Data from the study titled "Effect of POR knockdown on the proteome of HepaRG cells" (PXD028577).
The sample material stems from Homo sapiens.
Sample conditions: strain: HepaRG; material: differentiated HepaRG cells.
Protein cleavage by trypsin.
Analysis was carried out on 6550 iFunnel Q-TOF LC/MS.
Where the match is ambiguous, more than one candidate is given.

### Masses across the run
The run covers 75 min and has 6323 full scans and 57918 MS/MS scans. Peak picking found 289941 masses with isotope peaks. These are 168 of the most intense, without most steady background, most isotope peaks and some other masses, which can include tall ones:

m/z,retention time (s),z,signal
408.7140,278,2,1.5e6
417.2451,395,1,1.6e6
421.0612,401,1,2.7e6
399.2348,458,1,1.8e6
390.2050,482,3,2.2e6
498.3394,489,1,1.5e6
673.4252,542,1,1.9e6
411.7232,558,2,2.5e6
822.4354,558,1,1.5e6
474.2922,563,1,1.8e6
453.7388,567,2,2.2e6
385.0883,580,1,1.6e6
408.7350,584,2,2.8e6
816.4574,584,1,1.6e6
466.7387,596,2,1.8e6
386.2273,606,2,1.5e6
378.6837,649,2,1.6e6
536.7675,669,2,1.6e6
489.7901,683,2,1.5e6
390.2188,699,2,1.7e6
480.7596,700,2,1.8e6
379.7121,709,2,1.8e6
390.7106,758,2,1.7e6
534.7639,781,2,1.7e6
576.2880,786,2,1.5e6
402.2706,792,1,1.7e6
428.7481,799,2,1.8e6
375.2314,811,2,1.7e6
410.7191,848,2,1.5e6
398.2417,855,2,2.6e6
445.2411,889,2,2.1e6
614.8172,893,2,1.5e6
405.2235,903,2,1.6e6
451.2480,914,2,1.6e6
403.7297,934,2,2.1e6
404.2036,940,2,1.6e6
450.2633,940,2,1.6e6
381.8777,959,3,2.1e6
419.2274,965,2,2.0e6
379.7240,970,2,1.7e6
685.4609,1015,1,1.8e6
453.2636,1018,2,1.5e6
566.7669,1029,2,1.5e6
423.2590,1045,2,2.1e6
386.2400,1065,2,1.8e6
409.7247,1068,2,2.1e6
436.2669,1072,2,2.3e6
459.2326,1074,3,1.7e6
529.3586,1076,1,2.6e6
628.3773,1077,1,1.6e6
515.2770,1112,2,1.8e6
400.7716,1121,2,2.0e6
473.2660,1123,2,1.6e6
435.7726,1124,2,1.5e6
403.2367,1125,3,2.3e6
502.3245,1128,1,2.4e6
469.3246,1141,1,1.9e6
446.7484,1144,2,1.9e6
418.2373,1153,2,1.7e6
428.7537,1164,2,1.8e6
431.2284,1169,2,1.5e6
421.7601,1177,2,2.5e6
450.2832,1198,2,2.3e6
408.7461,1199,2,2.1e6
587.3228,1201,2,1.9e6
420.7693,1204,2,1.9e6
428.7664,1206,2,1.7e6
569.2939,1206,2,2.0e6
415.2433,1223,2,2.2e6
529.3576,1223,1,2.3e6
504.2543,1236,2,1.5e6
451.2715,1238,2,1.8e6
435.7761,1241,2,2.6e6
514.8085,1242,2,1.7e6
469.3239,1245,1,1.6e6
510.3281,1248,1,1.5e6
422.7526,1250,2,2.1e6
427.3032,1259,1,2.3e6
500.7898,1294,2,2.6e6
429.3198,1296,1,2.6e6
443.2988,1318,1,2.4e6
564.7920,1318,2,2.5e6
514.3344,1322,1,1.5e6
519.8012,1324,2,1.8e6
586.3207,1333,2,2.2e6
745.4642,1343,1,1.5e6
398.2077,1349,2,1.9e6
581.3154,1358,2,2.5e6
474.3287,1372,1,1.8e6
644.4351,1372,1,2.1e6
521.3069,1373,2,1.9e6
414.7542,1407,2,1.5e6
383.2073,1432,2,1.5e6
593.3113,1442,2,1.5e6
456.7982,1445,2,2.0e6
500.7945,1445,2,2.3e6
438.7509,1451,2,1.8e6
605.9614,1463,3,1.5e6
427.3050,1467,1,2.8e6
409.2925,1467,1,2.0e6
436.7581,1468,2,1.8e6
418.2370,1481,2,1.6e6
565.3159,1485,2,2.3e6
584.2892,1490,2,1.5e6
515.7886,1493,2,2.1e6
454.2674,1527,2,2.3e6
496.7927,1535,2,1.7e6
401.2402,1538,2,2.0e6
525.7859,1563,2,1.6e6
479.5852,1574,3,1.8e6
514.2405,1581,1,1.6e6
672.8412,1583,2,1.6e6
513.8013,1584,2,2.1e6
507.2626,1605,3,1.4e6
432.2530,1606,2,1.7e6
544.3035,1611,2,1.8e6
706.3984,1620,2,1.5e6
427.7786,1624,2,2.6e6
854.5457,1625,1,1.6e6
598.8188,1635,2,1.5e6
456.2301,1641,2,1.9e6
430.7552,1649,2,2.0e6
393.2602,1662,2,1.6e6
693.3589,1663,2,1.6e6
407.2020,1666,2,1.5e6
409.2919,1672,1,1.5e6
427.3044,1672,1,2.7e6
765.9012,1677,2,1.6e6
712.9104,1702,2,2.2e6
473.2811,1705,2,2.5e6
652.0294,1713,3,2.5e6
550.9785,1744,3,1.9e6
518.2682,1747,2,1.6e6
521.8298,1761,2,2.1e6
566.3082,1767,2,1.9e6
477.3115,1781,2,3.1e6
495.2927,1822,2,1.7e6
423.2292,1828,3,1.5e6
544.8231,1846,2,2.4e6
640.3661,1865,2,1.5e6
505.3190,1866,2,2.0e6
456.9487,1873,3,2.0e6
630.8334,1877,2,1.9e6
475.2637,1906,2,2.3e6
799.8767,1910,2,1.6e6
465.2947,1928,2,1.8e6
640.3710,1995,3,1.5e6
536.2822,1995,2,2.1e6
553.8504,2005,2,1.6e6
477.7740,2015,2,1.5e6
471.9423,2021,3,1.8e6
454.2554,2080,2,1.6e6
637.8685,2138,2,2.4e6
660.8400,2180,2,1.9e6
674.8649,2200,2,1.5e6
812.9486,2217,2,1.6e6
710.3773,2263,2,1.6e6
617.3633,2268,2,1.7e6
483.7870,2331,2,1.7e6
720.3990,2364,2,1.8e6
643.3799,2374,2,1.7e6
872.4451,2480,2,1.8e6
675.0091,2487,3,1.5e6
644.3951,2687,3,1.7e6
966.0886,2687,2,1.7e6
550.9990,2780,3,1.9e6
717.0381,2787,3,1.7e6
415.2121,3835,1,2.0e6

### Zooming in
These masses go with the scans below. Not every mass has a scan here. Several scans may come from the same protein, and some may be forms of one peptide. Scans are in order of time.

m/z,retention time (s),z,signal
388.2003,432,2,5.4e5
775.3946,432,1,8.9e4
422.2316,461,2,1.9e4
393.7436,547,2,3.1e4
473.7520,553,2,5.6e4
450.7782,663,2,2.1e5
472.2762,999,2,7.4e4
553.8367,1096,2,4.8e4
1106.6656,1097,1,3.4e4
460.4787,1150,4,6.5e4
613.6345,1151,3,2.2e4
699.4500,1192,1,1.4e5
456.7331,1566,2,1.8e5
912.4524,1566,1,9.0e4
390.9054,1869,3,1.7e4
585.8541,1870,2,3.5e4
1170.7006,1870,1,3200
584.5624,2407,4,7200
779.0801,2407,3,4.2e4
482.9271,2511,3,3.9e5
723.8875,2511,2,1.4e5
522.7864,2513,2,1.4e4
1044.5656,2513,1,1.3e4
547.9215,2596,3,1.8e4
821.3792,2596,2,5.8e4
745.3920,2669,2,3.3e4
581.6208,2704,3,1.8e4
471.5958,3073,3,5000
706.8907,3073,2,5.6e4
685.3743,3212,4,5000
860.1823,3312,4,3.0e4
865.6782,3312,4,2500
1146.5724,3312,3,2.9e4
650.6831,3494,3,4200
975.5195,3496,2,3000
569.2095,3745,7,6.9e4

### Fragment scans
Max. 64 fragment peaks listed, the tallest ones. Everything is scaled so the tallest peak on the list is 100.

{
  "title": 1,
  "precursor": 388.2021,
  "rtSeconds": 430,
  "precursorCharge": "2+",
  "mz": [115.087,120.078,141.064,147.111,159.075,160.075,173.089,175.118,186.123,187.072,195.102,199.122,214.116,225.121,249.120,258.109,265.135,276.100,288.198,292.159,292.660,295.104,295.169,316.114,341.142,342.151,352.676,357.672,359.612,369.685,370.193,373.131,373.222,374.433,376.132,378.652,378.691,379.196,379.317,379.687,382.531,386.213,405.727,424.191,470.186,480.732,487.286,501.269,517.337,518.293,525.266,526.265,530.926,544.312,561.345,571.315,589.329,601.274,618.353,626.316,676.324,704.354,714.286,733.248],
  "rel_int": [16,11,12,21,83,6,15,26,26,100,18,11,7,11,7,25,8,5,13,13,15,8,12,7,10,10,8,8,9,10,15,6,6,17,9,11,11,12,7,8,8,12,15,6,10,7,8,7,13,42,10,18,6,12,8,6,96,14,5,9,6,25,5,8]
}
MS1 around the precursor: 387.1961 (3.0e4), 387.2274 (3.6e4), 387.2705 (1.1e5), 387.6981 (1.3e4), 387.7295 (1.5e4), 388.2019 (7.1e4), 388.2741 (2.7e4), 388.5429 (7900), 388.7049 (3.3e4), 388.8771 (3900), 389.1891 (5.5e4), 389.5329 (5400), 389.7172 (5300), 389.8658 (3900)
Top hit: ADAETLR
ID confidence: 95%
Competing matches: none
Protein: Annexin A5 (ANXA5, P08758)
Fragment ions:
- b2, 187.072
- y5, 589.329
- a2, 159.075
- y4, 518.293
- y1, 175.118
- b3, 258.109
- y6, 704.354
- b6, 601.274
- y2, 288.198
- parent-H2O²⁺, 379.196
- y5²⁺, 295.169
- b5-H2O, 470.186
- parent-NH3²⁺, 379.687
- y6²⁺, 352.676
- y4-NH3, 501.269
- internal-DAE, 316.114
- y5-H2O, 571.315

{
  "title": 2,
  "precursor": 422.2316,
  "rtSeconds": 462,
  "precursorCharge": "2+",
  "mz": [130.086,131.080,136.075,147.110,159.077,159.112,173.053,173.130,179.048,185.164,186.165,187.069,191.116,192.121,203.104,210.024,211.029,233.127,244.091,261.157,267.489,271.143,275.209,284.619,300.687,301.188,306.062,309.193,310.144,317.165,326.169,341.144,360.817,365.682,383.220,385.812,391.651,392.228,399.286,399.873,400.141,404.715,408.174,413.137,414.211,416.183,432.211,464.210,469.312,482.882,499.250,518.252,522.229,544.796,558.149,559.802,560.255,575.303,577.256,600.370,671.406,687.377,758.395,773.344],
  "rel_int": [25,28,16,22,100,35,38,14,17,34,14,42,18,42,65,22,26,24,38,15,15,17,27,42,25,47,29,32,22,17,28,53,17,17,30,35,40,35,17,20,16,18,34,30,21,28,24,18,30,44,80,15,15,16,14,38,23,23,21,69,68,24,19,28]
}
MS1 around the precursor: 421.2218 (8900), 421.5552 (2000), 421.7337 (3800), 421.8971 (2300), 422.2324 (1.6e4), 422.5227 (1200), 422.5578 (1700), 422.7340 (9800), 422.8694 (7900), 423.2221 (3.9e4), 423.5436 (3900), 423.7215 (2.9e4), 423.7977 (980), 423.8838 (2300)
Top hit: [Carbamyl]-EAPIDKK
ID confidence: 90%
Competing matches: none
Protein: Myosin regulatory light chain 12A (MYL12A, P19105) (or a close relative)
Fragment ions:
- y5, 600.370
- y6, 671.406
- b3, 341.144
- b2, 244.091
- b1, 173.053
- y2, 275.209
- y1-NH3, 130.086
- y5²⁺, 300.687
- y1, 147.110

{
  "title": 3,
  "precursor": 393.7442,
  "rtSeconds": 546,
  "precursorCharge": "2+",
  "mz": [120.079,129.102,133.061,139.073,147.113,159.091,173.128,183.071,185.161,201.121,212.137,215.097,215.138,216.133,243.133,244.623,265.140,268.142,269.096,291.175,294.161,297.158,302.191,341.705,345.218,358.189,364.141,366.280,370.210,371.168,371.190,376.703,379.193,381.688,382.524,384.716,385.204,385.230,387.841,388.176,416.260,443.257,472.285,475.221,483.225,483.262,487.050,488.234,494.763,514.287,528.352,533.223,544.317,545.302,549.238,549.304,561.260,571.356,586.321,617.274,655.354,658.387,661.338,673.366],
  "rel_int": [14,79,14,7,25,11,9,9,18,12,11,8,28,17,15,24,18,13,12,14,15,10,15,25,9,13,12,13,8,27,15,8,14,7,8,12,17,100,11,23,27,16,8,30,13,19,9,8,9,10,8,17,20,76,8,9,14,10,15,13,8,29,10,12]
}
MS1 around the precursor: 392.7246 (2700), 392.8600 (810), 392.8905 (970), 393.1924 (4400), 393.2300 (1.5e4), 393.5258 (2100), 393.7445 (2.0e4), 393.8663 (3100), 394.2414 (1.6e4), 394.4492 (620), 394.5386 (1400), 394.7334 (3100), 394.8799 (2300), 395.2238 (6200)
Top hit: KSKGAPAK
ID confidence: 90%
Competing matches: KLEAGIR [5%]
Protein: Transcription factor SOX-12 (SOX12, O15370)
Fragment ions (first sequence):
- parent-NH3²⁺, 385.230
- y1-H2O, 129.102
- y7, 658.387
- y1, 147.113
- b2, 216.133
- y5, 443.257
- y2-NH3, 201.121
- y6, 571.356
- b5, 472.285

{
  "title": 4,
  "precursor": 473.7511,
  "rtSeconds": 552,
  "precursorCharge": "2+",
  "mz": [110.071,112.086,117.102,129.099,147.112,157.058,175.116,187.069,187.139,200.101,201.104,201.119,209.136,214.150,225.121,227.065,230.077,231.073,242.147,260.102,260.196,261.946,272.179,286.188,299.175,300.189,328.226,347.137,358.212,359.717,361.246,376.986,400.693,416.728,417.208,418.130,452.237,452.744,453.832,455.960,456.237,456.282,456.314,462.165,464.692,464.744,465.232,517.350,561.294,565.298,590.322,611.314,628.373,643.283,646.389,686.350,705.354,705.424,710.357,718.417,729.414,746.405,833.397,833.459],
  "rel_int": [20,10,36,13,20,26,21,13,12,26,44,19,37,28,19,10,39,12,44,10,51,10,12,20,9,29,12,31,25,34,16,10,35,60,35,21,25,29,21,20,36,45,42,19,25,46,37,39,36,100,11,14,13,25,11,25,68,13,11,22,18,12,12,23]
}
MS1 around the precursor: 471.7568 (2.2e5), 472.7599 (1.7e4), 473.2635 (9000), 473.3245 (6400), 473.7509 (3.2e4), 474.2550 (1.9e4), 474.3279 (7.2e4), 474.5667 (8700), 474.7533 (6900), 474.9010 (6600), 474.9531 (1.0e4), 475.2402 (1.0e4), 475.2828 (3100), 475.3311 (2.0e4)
Top hit: [Carbamyl]-ADAETLRK
ID confidence: 80%
Competing matches: none
Protein: Annexin A5 (ANXA5, P08758), if the peptide is right
Fragment ions:
- y7²⁺, 416.728
- parent-H2O²⁺, 464.744
- b2, 230.077
- y4, 517.350
- parent-NH3²⁺, 465.232
- b7²⁺, 400.693
- y1, 147.112
- y2-NH3, 286.188
- y5-H2O, 628.373
- y5, 646.389
- imm R-NH3, 112.086

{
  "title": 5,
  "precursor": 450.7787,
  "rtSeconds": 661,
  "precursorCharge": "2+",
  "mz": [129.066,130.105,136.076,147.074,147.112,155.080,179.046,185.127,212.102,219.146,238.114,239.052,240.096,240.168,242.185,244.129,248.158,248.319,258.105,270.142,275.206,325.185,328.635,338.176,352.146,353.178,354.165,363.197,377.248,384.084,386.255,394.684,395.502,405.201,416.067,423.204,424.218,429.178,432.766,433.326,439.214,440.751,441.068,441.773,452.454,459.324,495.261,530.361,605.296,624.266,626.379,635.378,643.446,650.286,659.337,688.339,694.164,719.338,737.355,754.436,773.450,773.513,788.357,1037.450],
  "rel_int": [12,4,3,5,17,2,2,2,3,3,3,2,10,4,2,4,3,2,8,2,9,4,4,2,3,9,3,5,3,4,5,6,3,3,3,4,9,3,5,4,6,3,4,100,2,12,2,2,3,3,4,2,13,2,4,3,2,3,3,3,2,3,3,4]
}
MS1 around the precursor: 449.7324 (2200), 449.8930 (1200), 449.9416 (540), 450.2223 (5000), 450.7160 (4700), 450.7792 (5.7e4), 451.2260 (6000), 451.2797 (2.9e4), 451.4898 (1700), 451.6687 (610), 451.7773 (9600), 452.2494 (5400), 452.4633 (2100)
Top hit: EQLAALKK
ID confidence: 99%
Competing matches: none
Protein: ATPase inhibitor, mitochondrial (ATP5IF1, Q9UII2)
Fragment ions:
- parent-H2O²⁺, 441.773
- y1, 147.112
- y6, 643.446
- y4, 459.324
- b2-H2O, 240.096
- b3-H2O, 353.178
- y2, 275.206
- b4-H2O, 424.218
- b2, 258.105
- y7²⁺, 386.255
- b3-NH3, 354.165
- b7, 754.436
- y5, 530.361
- internal-LA, 185.127
- internal-LK, 242.185

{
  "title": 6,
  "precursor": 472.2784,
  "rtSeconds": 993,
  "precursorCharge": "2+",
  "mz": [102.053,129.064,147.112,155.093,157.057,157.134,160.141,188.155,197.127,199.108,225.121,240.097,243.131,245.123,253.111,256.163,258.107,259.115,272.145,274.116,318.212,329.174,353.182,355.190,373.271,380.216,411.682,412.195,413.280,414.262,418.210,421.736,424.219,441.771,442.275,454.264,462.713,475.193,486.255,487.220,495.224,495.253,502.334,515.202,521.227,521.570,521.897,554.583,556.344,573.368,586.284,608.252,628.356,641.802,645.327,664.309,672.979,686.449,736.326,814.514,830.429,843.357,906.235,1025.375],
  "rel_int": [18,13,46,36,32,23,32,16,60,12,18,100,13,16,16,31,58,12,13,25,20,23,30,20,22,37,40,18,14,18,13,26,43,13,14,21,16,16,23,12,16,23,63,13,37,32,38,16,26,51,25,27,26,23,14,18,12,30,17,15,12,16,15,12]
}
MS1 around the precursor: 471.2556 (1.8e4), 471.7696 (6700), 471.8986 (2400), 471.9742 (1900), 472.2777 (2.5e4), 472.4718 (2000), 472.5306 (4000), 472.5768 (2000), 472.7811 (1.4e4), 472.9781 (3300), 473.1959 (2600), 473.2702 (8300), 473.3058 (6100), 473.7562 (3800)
Against scan 5, this peptide measures about 43.00 Da heavier. Recurring here: scan 5's b2 and y1. Moved by the same mass: scan 5's y2 to 318.212, y4 to 502.334, y5 to 573.368, y6 to 686.449.
Top hit: EQLAALK[Carbamyl]K
ID confidence: 80%
Competing matches: EQLAALKK[Carbamyl] [10%]
Protein: ATPase inhibitor, mitochondrial (ATP5IF1, Q9UII2)
Fragment ions (first sequence):
- b2-H2O, 240.097
- y4, 502.334
- b2, 258.107
- y5, 573.368
- y1, 147.112
- b4-H2O, 424.219
- internal-LAA, 256.163
- y6, 686.449
- b3-H2O, 353.182
- y5-NH3, 556.344
- b5-H2O, 495.253
- y2, 318.212
- y7, 814.514

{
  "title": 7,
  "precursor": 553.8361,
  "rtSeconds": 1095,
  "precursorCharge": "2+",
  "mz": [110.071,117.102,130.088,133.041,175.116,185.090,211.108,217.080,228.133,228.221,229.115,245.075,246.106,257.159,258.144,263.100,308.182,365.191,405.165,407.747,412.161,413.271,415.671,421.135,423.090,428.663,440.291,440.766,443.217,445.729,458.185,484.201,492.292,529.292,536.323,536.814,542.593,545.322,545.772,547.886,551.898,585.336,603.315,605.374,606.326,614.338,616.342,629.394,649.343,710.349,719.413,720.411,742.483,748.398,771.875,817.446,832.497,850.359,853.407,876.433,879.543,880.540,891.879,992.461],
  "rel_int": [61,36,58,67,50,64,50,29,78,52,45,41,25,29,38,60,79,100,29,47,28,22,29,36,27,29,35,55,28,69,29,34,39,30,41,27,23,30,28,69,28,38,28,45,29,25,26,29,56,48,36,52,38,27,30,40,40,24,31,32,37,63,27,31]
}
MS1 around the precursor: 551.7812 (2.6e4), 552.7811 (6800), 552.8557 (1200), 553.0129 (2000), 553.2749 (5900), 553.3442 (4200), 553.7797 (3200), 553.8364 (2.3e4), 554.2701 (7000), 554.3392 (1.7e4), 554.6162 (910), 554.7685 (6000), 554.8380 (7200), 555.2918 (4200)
Top hit: VQHIQLLQK
ID confidence: 99%
Competing matches: none
Protein: Fibrinogen alpha chain (FGA, P02671)
Fragment ions:
- b3, 365.191
- b2, 228.133
- imm H, 110.071
- y1-NH3, 130.088
- b2-NH3, 211.108
- b7-H2O²⁺, 407.747
- b7, 832.497
- internal-HIQL, 492.292
- y6, 742.483
- y2-NH3, 258.144
- y7, 879.543
- b6, 719.413
- parent-NH3²⁺, 545.322
- y2-H2O, 257.159
- y5, 629.394
- b5, 606.326

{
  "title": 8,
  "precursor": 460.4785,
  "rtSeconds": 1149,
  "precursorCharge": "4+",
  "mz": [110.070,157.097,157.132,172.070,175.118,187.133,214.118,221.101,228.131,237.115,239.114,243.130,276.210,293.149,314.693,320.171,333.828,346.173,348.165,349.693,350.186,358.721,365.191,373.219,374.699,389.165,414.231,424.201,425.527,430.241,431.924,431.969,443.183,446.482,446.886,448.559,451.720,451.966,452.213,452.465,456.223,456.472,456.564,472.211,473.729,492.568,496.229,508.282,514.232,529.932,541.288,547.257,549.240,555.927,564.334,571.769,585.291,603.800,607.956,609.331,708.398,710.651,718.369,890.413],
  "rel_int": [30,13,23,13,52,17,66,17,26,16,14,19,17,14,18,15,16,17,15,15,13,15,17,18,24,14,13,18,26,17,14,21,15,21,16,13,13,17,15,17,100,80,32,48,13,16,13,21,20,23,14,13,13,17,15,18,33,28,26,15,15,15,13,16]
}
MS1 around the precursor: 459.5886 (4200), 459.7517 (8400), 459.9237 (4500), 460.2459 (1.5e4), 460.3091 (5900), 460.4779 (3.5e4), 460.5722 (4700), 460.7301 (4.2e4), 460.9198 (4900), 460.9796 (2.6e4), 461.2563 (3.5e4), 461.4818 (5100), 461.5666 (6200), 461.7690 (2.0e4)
Top hit: NHIMHLEEHLLC[Carbamidomethyl]HR
ID confidence: 99%
Competing matches: none
Protein: UDP-glucuronosyltransferase 1A9 (UGT1A9, O60656)
Fragment ions:
- parent-NH3⁴⁺, 456.223
- parent-NH3⁴⁺ 13C, 456.472
- y1, 175.118
- y3, 472.211
- y4, 585.291
- b11³⁺, 456.564
- imm H, 110.070
- y9²⁺, 603.800
- y12³⁺, 529.932
- b3, 365.191
- b3-NH3, 348.165
- y5²⁺, 349.693
- y4²⁺, 293.149
- b4, 496.229
- y7-H2O²⁺, 473.729
- y8²⁺, 547.257
- y10³⁺, 448.559
Probable second peptide in the scan: VNVTGIYR [z=2] - b2 214.118, b4 414.231, y4 508.282, y5 609.331, y6 708.398

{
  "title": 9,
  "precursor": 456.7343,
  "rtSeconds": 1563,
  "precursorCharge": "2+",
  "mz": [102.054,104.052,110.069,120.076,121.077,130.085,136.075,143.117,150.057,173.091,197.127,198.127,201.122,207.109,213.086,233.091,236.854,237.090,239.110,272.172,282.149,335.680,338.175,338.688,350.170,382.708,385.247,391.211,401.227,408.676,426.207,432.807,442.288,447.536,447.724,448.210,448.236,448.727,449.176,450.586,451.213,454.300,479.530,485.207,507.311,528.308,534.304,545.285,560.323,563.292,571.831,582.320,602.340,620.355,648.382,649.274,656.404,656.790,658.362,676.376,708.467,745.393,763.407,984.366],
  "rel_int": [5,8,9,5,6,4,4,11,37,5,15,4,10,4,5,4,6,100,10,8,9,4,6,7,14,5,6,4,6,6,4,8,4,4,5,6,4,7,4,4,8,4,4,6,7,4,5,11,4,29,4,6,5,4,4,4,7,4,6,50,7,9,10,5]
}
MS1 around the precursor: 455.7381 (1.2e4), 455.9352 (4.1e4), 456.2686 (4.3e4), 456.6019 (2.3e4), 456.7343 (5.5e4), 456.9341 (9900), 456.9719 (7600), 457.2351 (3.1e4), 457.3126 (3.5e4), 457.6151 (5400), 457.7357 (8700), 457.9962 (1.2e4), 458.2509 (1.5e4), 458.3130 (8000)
Top hit: HTGPGILSM
ID confidence: 85%
Competing matches: none
Protein: Peptidyl-prolyl cis-trans isomerase A (PPIA, P62937) (or a close relative)
Fragment ions:
- y2, 237.090
- b7, 676.376
- y1, 150.057
- b6, 563.292
- y3, 350.170
- b6-H2O, 545.285
- b8, 763.407
- internal-LS, 201.122
- b2, 239.110
- b6²⁺, 282.149
- b8-H2O, 745.393
- imm H, 110.069
- imm M, 104.052
- b7²⁺, 338.688
- b7-H2O, 658.362
- parent-H2O²⁺, 447.724
- a7, 648.382

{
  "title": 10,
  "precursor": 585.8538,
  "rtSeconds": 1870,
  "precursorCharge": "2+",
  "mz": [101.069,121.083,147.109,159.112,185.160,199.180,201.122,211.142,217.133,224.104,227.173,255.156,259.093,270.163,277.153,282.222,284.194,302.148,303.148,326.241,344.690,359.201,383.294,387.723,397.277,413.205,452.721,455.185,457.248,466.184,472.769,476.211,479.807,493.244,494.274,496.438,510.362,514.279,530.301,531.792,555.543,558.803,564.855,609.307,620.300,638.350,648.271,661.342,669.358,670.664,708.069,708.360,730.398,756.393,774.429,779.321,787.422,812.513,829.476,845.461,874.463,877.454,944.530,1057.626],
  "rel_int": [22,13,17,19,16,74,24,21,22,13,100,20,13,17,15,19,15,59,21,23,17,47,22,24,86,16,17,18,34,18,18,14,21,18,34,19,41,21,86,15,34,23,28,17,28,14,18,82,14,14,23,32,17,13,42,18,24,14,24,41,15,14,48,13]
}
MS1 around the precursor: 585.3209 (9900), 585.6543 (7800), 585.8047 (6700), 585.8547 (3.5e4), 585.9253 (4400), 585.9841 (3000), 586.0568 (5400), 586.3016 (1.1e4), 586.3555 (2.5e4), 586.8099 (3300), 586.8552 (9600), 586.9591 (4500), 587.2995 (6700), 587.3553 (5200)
Top hit: LIVALMK[Carbamyl]PSR
ID confidence: 90%
Competing matches: none
Protein: Annexin A5 (ANXA5, P08758)
Fragment ions:
- b2, 227.173
- b4, 397.277
- y4, 530.301
- y5, 661.342
- a2, 199.180
- y8, 944.530
- y3, 359.201
- y6, 774.429
- y7, 845.461
- b5, 510.362
- y6²⁺, 387.723
- b3, 326.241
- internal-MK[Carbamyl], 303.148
- y8²⁺, 472.769
- internal-IVA, 284.194
- b7, 812.513
- y9, 1057.626

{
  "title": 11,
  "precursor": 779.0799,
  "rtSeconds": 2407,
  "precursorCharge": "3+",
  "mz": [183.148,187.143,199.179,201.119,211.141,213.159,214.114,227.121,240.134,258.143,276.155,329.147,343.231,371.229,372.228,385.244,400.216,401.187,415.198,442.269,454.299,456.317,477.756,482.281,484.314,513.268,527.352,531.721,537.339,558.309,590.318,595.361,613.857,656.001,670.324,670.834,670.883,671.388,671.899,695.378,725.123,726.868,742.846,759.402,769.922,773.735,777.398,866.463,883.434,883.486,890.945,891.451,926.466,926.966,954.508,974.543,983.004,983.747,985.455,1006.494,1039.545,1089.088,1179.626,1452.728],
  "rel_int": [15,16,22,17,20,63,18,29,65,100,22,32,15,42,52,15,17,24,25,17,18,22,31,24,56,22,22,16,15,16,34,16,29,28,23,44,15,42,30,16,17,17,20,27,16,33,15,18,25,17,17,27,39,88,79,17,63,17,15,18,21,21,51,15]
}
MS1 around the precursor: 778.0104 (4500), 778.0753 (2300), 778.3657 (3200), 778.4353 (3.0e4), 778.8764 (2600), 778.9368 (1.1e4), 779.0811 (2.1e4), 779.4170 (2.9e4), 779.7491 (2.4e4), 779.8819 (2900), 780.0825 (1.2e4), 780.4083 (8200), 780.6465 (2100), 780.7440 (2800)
Top hit: GTVLLADNVIC[Carbamidomethyl]PGAPDFLAHVR
ID confidence: 99%
Competing matches: none
Protein: Catechol O-methyltransferase (COMT, P21964)
Fragment ions:
- b3, 258.143
- y8, 954.508
- b3-H2O, 240.134
- y18²⁺, 983.004
- internal-VL, 213.159
- b5, 484.314
- y11, 1179.626
- b4, 371.229
- y17²⁺, 926.466
- y11²⁺, 590.318
- internal-DNV, 329.147
- y8²⁺, 477.756
- y16²⁺ 13C, 891.451
- y4, 482.281
- y12²⁺, 670.324
- a5, 456.317
- y19²⁺, 1039.545
- y20²⁺, 1089.088
- b9-NH3, 866.463
- y13²⁺, 726.868
- b9, 883.486
- y16²⁺, 890.945
- y5, 595.361
- y13, 1452.728
- a4, 343.231
- b6-H2O, 537.339

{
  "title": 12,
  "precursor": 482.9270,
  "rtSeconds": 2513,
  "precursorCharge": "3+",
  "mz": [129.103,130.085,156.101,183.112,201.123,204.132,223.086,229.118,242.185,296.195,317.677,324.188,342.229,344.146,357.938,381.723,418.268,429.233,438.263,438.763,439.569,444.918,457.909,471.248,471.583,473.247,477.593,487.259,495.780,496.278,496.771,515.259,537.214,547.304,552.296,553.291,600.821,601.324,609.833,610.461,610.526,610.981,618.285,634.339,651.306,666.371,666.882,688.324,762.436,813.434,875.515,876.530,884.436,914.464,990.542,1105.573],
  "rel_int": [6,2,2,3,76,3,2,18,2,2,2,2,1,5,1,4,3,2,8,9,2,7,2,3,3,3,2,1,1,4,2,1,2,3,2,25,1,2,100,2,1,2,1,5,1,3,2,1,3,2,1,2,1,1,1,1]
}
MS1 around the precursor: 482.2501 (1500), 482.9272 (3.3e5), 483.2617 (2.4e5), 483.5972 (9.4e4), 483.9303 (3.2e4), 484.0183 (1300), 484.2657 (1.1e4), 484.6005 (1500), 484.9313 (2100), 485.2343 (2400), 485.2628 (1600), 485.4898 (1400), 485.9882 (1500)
Top hit: DLLDDLKSELTGK
ID confidence: 99%
Competing matches: none
Protein: Annexin A5 (ANXA5, P08758)
Fragment ions:
- y11²⁺, 609.833
- a2, 201.123
- y10²⁺, 553.291
- b2, 229.118
- y8²⁺ 13C, 438.763
- y8²⁺, 438.263
- y1-H2O, 129.103
- internal-LDD, 344.146
- y6, 634.339
- y7²⁺, 381.723
- y2, 204.132
- y12²⁺, 666.371
- y4, 418.268
- y7, 762.436
- y5, 547.304
- b3-H2O, 324.188
- y6²⁺, 317.677
- y11-NH3²⁺, 601.324
- internal-LK, 242.185
- y1-NH3, 130.085
- b7, 813.434
- y9-NH3²⁺, 487.259
- y10, 1105.573
- b9²⁺, 515.259
- y9²⁺, 495.780
- y11-H2O²⁺, 600.821
- y8, 875.515
- y9, 990.542

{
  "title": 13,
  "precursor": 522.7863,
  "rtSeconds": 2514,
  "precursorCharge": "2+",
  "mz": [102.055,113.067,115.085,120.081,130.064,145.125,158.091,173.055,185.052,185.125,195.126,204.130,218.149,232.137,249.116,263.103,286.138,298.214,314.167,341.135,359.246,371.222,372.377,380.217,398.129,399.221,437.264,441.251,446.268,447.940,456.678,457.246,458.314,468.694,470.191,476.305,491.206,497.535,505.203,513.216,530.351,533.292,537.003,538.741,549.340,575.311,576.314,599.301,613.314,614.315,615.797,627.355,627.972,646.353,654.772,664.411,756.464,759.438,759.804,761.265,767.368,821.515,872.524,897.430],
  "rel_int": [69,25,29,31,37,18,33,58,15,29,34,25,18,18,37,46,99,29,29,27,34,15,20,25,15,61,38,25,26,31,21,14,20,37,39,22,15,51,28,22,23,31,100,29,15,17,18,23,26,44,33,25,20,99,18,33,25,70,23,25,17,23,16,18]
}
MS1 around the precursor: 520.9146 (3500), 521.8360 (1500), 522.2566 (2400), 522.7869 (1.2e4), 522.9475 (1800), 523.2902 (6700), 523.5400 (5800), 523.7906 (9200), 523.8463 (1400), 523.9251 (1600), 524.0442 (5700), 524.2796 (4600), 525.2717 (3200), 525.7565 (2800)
Top hit: [Carbamyl]-EILAELTGR
ID confidence: 90%
Competing matches: none
Protein: Pyruvate dehydrogenase E1 component subunit alpha, somatic form, mitochondrial (PDHA1, P08559)
Fragment ions:
- b2, 286.138
- y6, 646.353
- y7, 759.438
- imm E, 102.055
- b3, 399.221
- b1, 173.055
- y1-NH3, 158.091
- internal-ILA, 298.214
- internal-LAE, 314.167
- y4, 446.268
- y7²⁺, 380.217
- b5, 599.301
- y2, 232.137
- y5, 575.311
- y8, 872.524
- a3, 371.222

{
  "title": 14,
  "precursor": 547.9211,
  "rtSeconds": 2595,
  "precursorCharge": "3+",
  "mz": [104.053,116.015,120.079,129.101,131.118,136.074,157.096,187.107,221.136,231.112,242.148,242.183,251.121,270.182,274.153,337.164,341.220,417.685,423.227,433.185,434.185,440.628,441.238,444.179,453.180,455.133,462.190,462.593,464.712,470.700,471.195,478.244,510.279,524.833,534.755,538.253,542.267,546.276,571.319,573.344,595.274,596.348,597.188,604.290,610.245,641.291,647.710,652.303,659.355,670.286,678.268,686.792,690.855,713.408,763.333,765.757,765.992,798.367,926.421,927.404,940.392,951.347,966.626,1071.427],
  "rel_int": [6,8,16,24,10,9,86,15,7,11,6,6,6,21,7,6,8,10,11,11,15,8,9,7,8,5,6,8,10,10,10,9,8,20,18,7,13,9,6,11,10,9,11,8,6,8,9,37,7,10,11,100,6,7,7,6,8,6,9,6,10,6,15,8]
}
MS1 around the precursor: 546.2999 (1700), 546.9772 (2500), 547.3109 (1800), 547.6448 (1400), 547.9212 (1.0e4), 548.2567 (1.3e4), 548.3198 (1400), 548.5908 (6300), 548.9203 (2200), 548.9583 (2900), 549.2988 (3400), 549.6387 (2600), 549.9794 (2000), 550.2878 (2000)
Top hit: [Carbamyl]-IIPGFMC[Carbamidomethyl]QGGDFTR
ID confidence: 85%
Competing matches: none
Protein: Peptidyl-prolyl cis-trans isomerase A (PPIA, P62937) (or a close relative)
Fragment ions:
- y12²⁺, 686.792
- b1, 157.096
- y6, 652.303
- a1, 129.101
- b2, 270.182
- imm F, 120.079
- y3, 423.227
- internal-PGFM, 433.185
- y12-NH3²⁺, 678.268
- y8²⁺, 470.700
- y8, 940.392
- y5, 595.274
- y9, 1071.427
- y7-NH3, 763.333
- y4, 538.253
- imm M, 104.053
- b5, 571.319
- a2, 242.183
- y8-NH3²⁺, 462.190

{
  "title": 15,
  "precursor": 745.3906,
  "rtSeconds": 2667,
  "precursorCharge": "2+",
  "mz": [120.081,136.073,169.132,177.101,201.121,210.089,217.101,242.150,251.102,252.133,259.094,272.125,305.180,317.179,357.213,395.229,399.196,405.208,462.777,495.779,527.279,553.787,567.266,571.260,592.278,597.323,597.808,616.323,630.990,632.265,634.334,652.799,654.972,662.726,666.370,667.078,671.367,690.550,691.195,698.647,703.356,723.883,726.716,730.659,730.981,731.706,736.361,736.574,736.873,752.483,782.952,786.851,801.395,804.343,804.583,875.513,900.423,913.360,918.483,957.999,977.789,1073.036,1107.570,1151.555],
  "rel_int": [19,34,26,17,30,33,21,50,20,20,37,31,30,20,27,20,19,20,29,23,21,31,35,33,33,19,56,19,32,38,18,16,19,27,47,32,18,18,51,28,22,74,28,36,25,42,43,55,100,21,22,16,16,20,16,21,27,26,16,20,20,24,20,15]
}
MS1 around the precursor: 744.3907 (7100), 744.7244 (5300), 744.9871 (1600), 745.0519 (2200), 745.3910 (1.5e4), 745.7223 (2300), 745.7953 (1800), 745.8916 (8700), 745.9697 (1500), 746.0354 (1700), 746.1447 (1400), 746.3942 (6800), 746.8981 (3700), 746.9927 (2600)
Top hit: no reliable match

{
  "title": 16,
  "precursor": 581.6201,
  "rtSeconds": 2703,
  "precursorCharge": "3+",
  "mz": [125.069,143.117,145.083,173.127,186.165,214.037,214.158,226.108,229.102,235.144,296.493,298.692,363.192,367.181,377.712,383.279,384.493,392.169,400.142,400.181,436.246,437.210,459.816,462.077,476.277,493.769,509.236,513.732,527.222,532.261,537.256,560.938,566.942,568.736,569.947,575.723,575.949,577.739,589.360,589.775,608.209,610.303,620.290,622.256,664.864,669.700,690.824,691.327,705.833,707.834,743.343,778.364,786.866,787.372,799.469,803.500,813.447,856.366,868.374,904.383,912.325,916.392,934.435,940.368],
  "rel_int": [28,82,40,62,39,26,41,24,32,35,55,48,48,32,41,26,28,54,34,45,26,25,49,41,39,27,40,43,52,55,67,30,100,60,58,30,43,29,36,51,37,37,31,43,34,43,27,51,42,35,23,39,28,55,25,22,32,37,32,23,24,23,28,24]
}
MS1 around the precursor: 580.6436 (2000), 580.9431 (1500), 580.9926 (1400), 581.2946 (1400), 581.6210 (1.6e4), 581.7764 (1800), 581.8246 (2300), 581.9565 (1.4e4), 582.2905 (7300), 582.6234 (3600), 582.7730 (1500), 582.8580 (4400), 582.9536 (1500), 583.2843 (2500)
Top hit: GLGTDEESILTLLTSR and a calcium ion in place of two protons (+37.947 Da), position not fixed by the fragments
ID confidence: 40%
Competing matches: none
Protein: Annexin A5 (ANXA5, P08758), if the peptide is right
Fragment ions:
- a2, 143.117
- y3, 363.192
- y4, 476.277
- y5, 589.360
- y12²⁺, 707.834
- y14²⁺, 786.866
- y7, 803.500

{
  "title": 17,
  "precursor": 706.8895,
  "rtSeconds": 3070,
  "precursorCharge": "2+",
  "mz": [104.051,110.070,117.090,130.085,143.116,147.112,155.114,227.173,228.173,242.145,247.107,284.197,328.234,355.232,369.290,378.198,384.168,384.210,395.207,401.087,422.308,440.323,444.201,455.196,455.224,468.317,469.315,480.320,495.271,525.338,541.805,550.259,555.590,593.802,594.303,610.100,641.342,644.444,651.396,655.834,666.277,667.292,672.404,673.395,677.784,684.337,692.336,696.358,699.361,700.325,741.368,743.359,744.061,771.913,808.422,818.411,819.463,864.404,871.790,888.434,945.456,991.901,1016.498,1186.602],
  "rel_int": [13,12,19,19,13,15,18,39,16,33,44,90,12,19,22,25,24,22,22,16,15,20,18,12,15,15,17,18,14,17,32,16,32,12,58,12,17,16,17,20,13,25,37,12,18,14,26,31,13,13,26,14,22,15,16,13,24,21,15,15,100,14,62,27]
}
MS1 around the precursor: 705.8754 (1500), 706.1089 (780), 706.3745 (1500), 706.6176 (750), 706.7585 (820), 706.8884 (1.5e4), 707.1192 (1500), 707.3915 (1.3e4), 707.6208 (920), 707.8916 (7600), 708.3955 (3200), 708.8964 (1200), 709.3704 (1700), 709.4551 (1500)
Top hit: LLGLAGFFPLHPM
ID confidence: 99%
Competing matches: none
Protein: Small ribosomal subunit protein bS16m (MRPS16, Q9Y3D3)
Fragment ions:
- y8, 945.456
- b3, 284.197
- y9, 1016.498
- y5, 594.303
- y2, 247.107
- b2, 227.173
- b7, 672.404
- y11, 1186.602
- y6, 741.368
- b8, 819.463
- y3, 384.168
- a5, 440.323
- internal-LGLA, 355.232
- b6, 525.338
- b5, 468.317
- y7, 888.434
- internal-FPLH, 495.271
- imm M, 104.051
- y11²⁺, 593.802
- imm H, 110.070

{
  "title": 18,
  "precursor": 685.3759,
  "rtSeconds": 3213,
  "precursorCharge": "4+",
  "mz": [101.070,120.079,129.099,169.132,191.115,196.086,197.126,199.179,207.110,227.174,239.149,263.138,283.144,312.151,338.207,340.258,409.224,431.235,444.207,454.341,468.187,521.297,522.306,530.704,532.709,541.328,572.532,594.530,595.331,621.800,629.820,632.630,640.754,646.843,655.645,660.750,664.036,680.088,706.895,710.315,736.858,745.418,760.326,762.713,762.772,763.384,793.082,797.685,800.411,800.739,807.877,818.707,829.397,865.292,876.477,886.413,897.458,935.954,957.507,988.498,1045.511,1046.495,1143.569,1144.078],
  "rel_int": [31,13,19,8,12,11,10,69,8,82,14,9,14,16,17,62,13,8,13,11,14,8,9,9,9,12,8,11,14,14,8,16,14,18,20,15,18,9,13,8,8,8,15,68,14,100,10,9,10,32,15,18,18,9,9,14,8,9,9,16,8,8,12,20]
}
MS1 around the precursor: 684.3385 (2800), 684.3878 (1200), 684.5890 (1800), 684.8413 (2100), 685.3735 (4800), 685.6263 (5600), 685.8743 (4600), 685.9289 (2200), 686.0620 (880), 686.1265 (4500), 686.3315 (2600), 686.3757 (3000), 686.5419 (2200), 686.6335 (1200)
Top hit: ILLIPVDGSHWLSMLGAIQQLQQR, carrying a sodium ion in place of a proton (+21.982 Da) at an undetermined site
ID confidence: 40%
Competing matches: none
Protein: UDP-glucuronosyltransferase 1A1 (UGT1A1, P22309), if the peptide is right
Fragment ions:
- b2, 227.174
- a2, 199.179
- y20³⁺, 762.713
- b3, 340.258
- imm Q, 101.070
- y20²⁺ 13C, 1144.078
- y20²⁺, 1143.569
- y21³⁺, 800.411
- y3, 431.235
- y18²⁺, 1045.511

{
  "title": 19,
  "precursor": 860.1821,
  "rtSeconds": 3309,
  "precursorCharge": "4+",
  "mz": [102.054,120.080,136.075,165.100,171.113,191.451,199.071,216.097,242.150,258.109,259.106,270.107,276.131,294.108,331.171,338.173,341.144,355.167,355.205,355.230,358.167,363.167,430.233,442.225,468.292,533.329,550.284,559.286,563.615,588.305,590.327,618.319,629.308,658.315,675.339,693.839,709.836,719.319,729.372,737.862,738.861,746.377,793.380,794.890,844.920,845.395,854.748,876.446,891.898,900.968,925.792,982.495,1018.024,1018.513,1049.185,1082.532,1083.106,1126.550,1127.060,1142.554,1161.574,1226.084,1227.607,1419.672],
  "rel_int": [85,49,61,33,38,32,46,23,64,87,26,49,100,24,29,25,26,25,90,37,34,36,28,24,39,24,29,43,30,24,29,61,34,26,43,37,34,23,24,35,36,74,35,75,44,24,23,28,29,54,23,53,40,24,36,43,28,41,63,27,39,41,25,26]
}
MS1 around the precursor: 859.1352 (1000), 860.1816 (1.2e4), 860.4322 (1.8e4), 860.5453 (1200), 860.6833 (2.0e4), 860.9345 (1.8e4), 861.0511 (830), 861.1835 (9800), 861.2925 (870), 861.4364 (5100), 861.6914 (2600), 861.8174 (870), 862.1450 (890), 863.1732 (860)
Top hit: FQSAAIGALQEASEAYLVGLFEDTNLC[Carbamidomethyl]AIHAK
ID confidence: 99%
Competing matches: none
Protein: Histone H3.3 (H3-3A, P84243)
Fragment ions:
- b2, 276.131
- y3, 355.205
- imm E, 102.054
- y14²⁺, 794.890
- b8, 746.377
- internal-AIG, 242.150
- imm Y, 136.075
- b6, 618.319
- y16²⁺, 900.968
- y17²⁺, 982.495
- imm F, 120.080
- b7, 675.339
- y19²⁺, 1082.532
- y22²⁺, 1226.084
- y18²⁺, 1018.024
- y4, 468.292
- y21²⁺, 1161.574
- internal-IGAL, 355.230
- b3, 363.167
- internal-QSAA, 358.167
- y12²⁺, 709.836
- a6, 590.327
- y10, 1142.554
- b2-NH3, 259.106
- b7-NH3, 658.315
- y3-NH3, 338.173
- internal-ALQE, 442.225

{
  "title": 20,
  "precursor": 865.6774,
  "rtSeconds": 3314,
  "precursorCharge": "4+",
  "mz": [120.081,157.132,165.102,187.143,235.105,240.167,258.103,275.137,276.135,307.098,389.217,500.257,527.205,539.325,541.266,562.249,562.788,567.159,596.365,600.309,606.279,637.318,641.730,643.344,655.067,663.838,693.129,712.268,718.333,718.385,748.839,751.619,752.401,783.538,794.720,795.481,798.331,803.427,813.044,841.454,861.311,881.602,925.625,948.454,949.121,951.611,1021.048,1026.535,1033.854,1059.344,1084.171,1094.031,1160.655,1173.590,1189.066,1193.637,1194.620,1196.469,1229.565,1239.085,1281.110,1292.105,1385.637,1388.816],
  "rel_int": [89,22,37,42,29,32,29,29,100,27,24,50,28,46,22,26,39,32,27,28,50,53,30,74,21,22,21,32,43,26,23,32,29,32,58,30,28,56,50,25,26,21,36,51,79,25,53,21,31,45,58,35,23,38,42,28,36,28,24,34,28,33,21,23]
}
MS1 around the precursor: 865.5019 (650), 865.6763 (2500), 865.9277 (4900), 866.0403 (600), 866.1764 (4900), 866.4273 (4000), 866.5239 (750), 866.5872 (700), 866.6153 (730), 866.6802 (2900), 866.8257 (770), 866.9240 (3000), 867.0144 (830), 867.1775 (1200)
Top hit: unidentified

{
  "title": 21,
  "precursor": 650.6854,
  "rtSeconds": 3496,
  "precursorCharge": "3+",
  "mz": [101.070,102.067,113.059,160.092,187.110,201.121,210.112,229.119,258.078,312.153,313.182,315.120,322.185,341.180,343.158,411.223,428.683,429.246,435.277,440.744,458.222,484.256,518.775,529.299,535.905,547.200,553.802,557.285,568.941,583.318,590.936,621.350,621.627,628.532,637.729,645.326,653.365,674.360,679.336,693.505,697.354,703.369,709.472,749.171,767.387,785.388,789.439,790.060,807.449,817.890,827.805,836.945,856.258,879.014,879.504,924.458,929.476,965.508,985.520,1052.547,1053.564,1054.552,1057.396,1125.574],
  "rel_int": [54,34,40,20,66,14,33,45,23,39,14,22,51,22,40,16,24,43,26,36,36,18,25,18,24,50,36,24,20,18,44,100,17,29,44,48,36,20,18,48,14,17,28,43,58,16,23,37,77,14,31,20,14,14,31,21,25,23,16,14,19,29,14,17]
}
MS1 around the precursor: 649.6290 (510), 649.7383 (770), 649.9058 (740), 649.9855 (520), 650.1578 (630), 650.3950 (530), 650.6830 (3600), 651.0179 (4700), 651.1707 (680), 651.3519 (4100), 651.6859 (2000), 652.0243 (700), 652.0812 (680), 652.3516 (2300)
Top hit: EVTVQDLLSSASVWLFR
ID confidence: 99%
Competing matches: none
Protein: UDP-glucuronosyltransferase 1A1 (UGT1A1, P22309)
Fragment ions:
- y4, 621.350
- y6, 807.449
- b7-H2O, 767.387
- imm Q, 101.070
- y2, 322.185
- b2, 229.119
- internal-VQD, 343.158
- b3-H2O, 312.153
- b10-H2O, 1054.552
- y3, 435.277
- b5, 557.285
- y6-H2O, 789.439
- y8, 965.508
- a5, 529.299
- y10²⁺, 583.318
- b11-H2O, 1125.574
- b9, 985.520
- b4-H2O, 411.223
- b7, 785.388
- a2, 201.121
- y9, 1052.547

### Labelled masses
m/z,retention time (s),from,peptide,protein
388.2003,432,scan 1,ADAETLR,ANXA5
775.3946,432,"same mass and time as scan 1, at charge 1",ADAETLR,ANXA5
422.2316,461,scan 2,[Carbamyl]-EAPIDKK,MYL12A (or a close relative)
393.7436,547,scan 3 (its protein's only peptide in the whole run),KSKGAPAK,SOX12 (rests on one peptide)
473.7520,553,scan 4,[Carbamyl]-ADAETLRK (uncertain),"ANXA5, if the peptide is right"
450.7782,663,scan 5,EQLAALKK,ATP5IF1
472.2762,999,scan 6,EQLAALK[Carbamyl]K (site uncertain),ATP5IF1
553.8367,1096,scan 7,VQHIQLLQK,FGA
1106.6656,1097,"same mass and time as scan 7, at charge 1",VQHIQLLQK,FGA
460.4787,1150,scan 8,NHIMHLEEHLLC[Carbamidomethyl]HR,UGT1A9
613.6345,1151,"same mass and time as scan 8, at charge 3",NHIMHLEEHLLC[Carbamidomethyl]HR,UGT1A9
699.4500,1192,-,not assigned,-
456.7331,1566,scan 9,HTGPGILSM,PPIA (or a close relative)
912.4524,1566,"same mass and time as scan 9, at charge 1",HTGPGILSM,PPIA (or a close relative)
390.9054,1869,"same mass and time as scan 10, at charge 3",LIVALMK[Carbamyl]PSR,ANXA5
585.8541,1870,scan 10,LIVALMK[Carbamyl]PSR,ANXA5
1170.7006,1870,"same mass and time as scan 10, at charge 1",LIVALMK[Carbamyl]PSR,ANXA5
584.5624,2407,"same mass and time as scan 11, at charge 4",GTVLLADNVIC[Carbamidomethyl]PGAPDFLAHVR,COMT
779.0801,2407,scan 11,GTVLLADNVIC[Carbamidomethyl]PGAPDFLAHVR,COMT
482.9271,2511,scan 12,DLLDDLKSELTGK,ANXA5
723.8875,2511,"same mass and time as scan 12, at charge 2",DLLDDLKSELTGK,ANXA5
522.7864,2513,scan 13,[Carbamyl]-EILAELTGR,PDHA1
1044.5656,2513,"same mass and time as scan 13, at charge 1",[Carbamyl]-EILAELTGR,PDHA1
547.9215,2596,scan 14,[Carbamyl]-IIPGFMC[Carbamidomethyl]QGGDFTR,PPIA (or a close relative)
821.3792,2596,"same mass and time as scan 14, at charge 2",[Carbamyl]-IIPGFMC[Carbamidomethyl]QGGDFTR,PPIA (or a close relative)
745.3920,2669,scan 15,not assigned,-
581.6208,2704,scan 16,"GLGTDEESILTLLTSR and a calcium ion in place of two protons (+37.947 Da), position not fixed by the fragments (only a guess)","ANXA5, if the peptide is right"
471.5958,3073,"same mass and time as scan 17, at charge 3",LLGLAGFFPLHPM,MRPS16
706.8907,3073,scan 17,LLGLAGFFPLHPM,MRPS16
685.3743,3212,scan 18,ILLIPVDGSHWLSMLGAIQQLQQR with a sodium ion in place of a proton (+21.982 Da); the site is not settled (only a guess),"UGT1A1, if the peptide is right"
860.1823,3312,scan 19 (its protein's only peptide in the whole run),FQSAAIGALQEASEAYLVGLFEDTNLC[Carbamidomethyl]AIHAK,H3-3A (rests on one peptide)
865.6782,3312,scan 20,not assigned,-
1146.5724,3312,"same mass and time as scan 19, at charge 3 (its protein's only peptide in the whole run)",FQSAAIGALQEASEAYLVGLFEDTNLC[Carbamidomethyl]AIHAK,H3-3A (rests on one peptide)
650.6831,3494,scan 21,EVTVQDLLSSASVWLFR,UGT1A1
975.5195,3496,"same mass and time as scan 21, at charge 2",EVTVQDLLSSASVWLFR,UGT1A1
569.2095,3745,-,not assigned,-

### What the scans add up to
- Scans 1, 10 and 12: 3 peptides of Annexin A5 (ANXA5, P08758). These scans cover residues 19-25, 64-76 and 80-89 of its 320 residues. Scans 4 and 16 may belong here too.
- Scans 9 and 14: 2 peptides of Peptidyl-prolyl cis-trans isomerase A (PPIA, P62937). These scans cover residues 56-69 and 92-100 of its 165 residues. Each could also come from a close relative.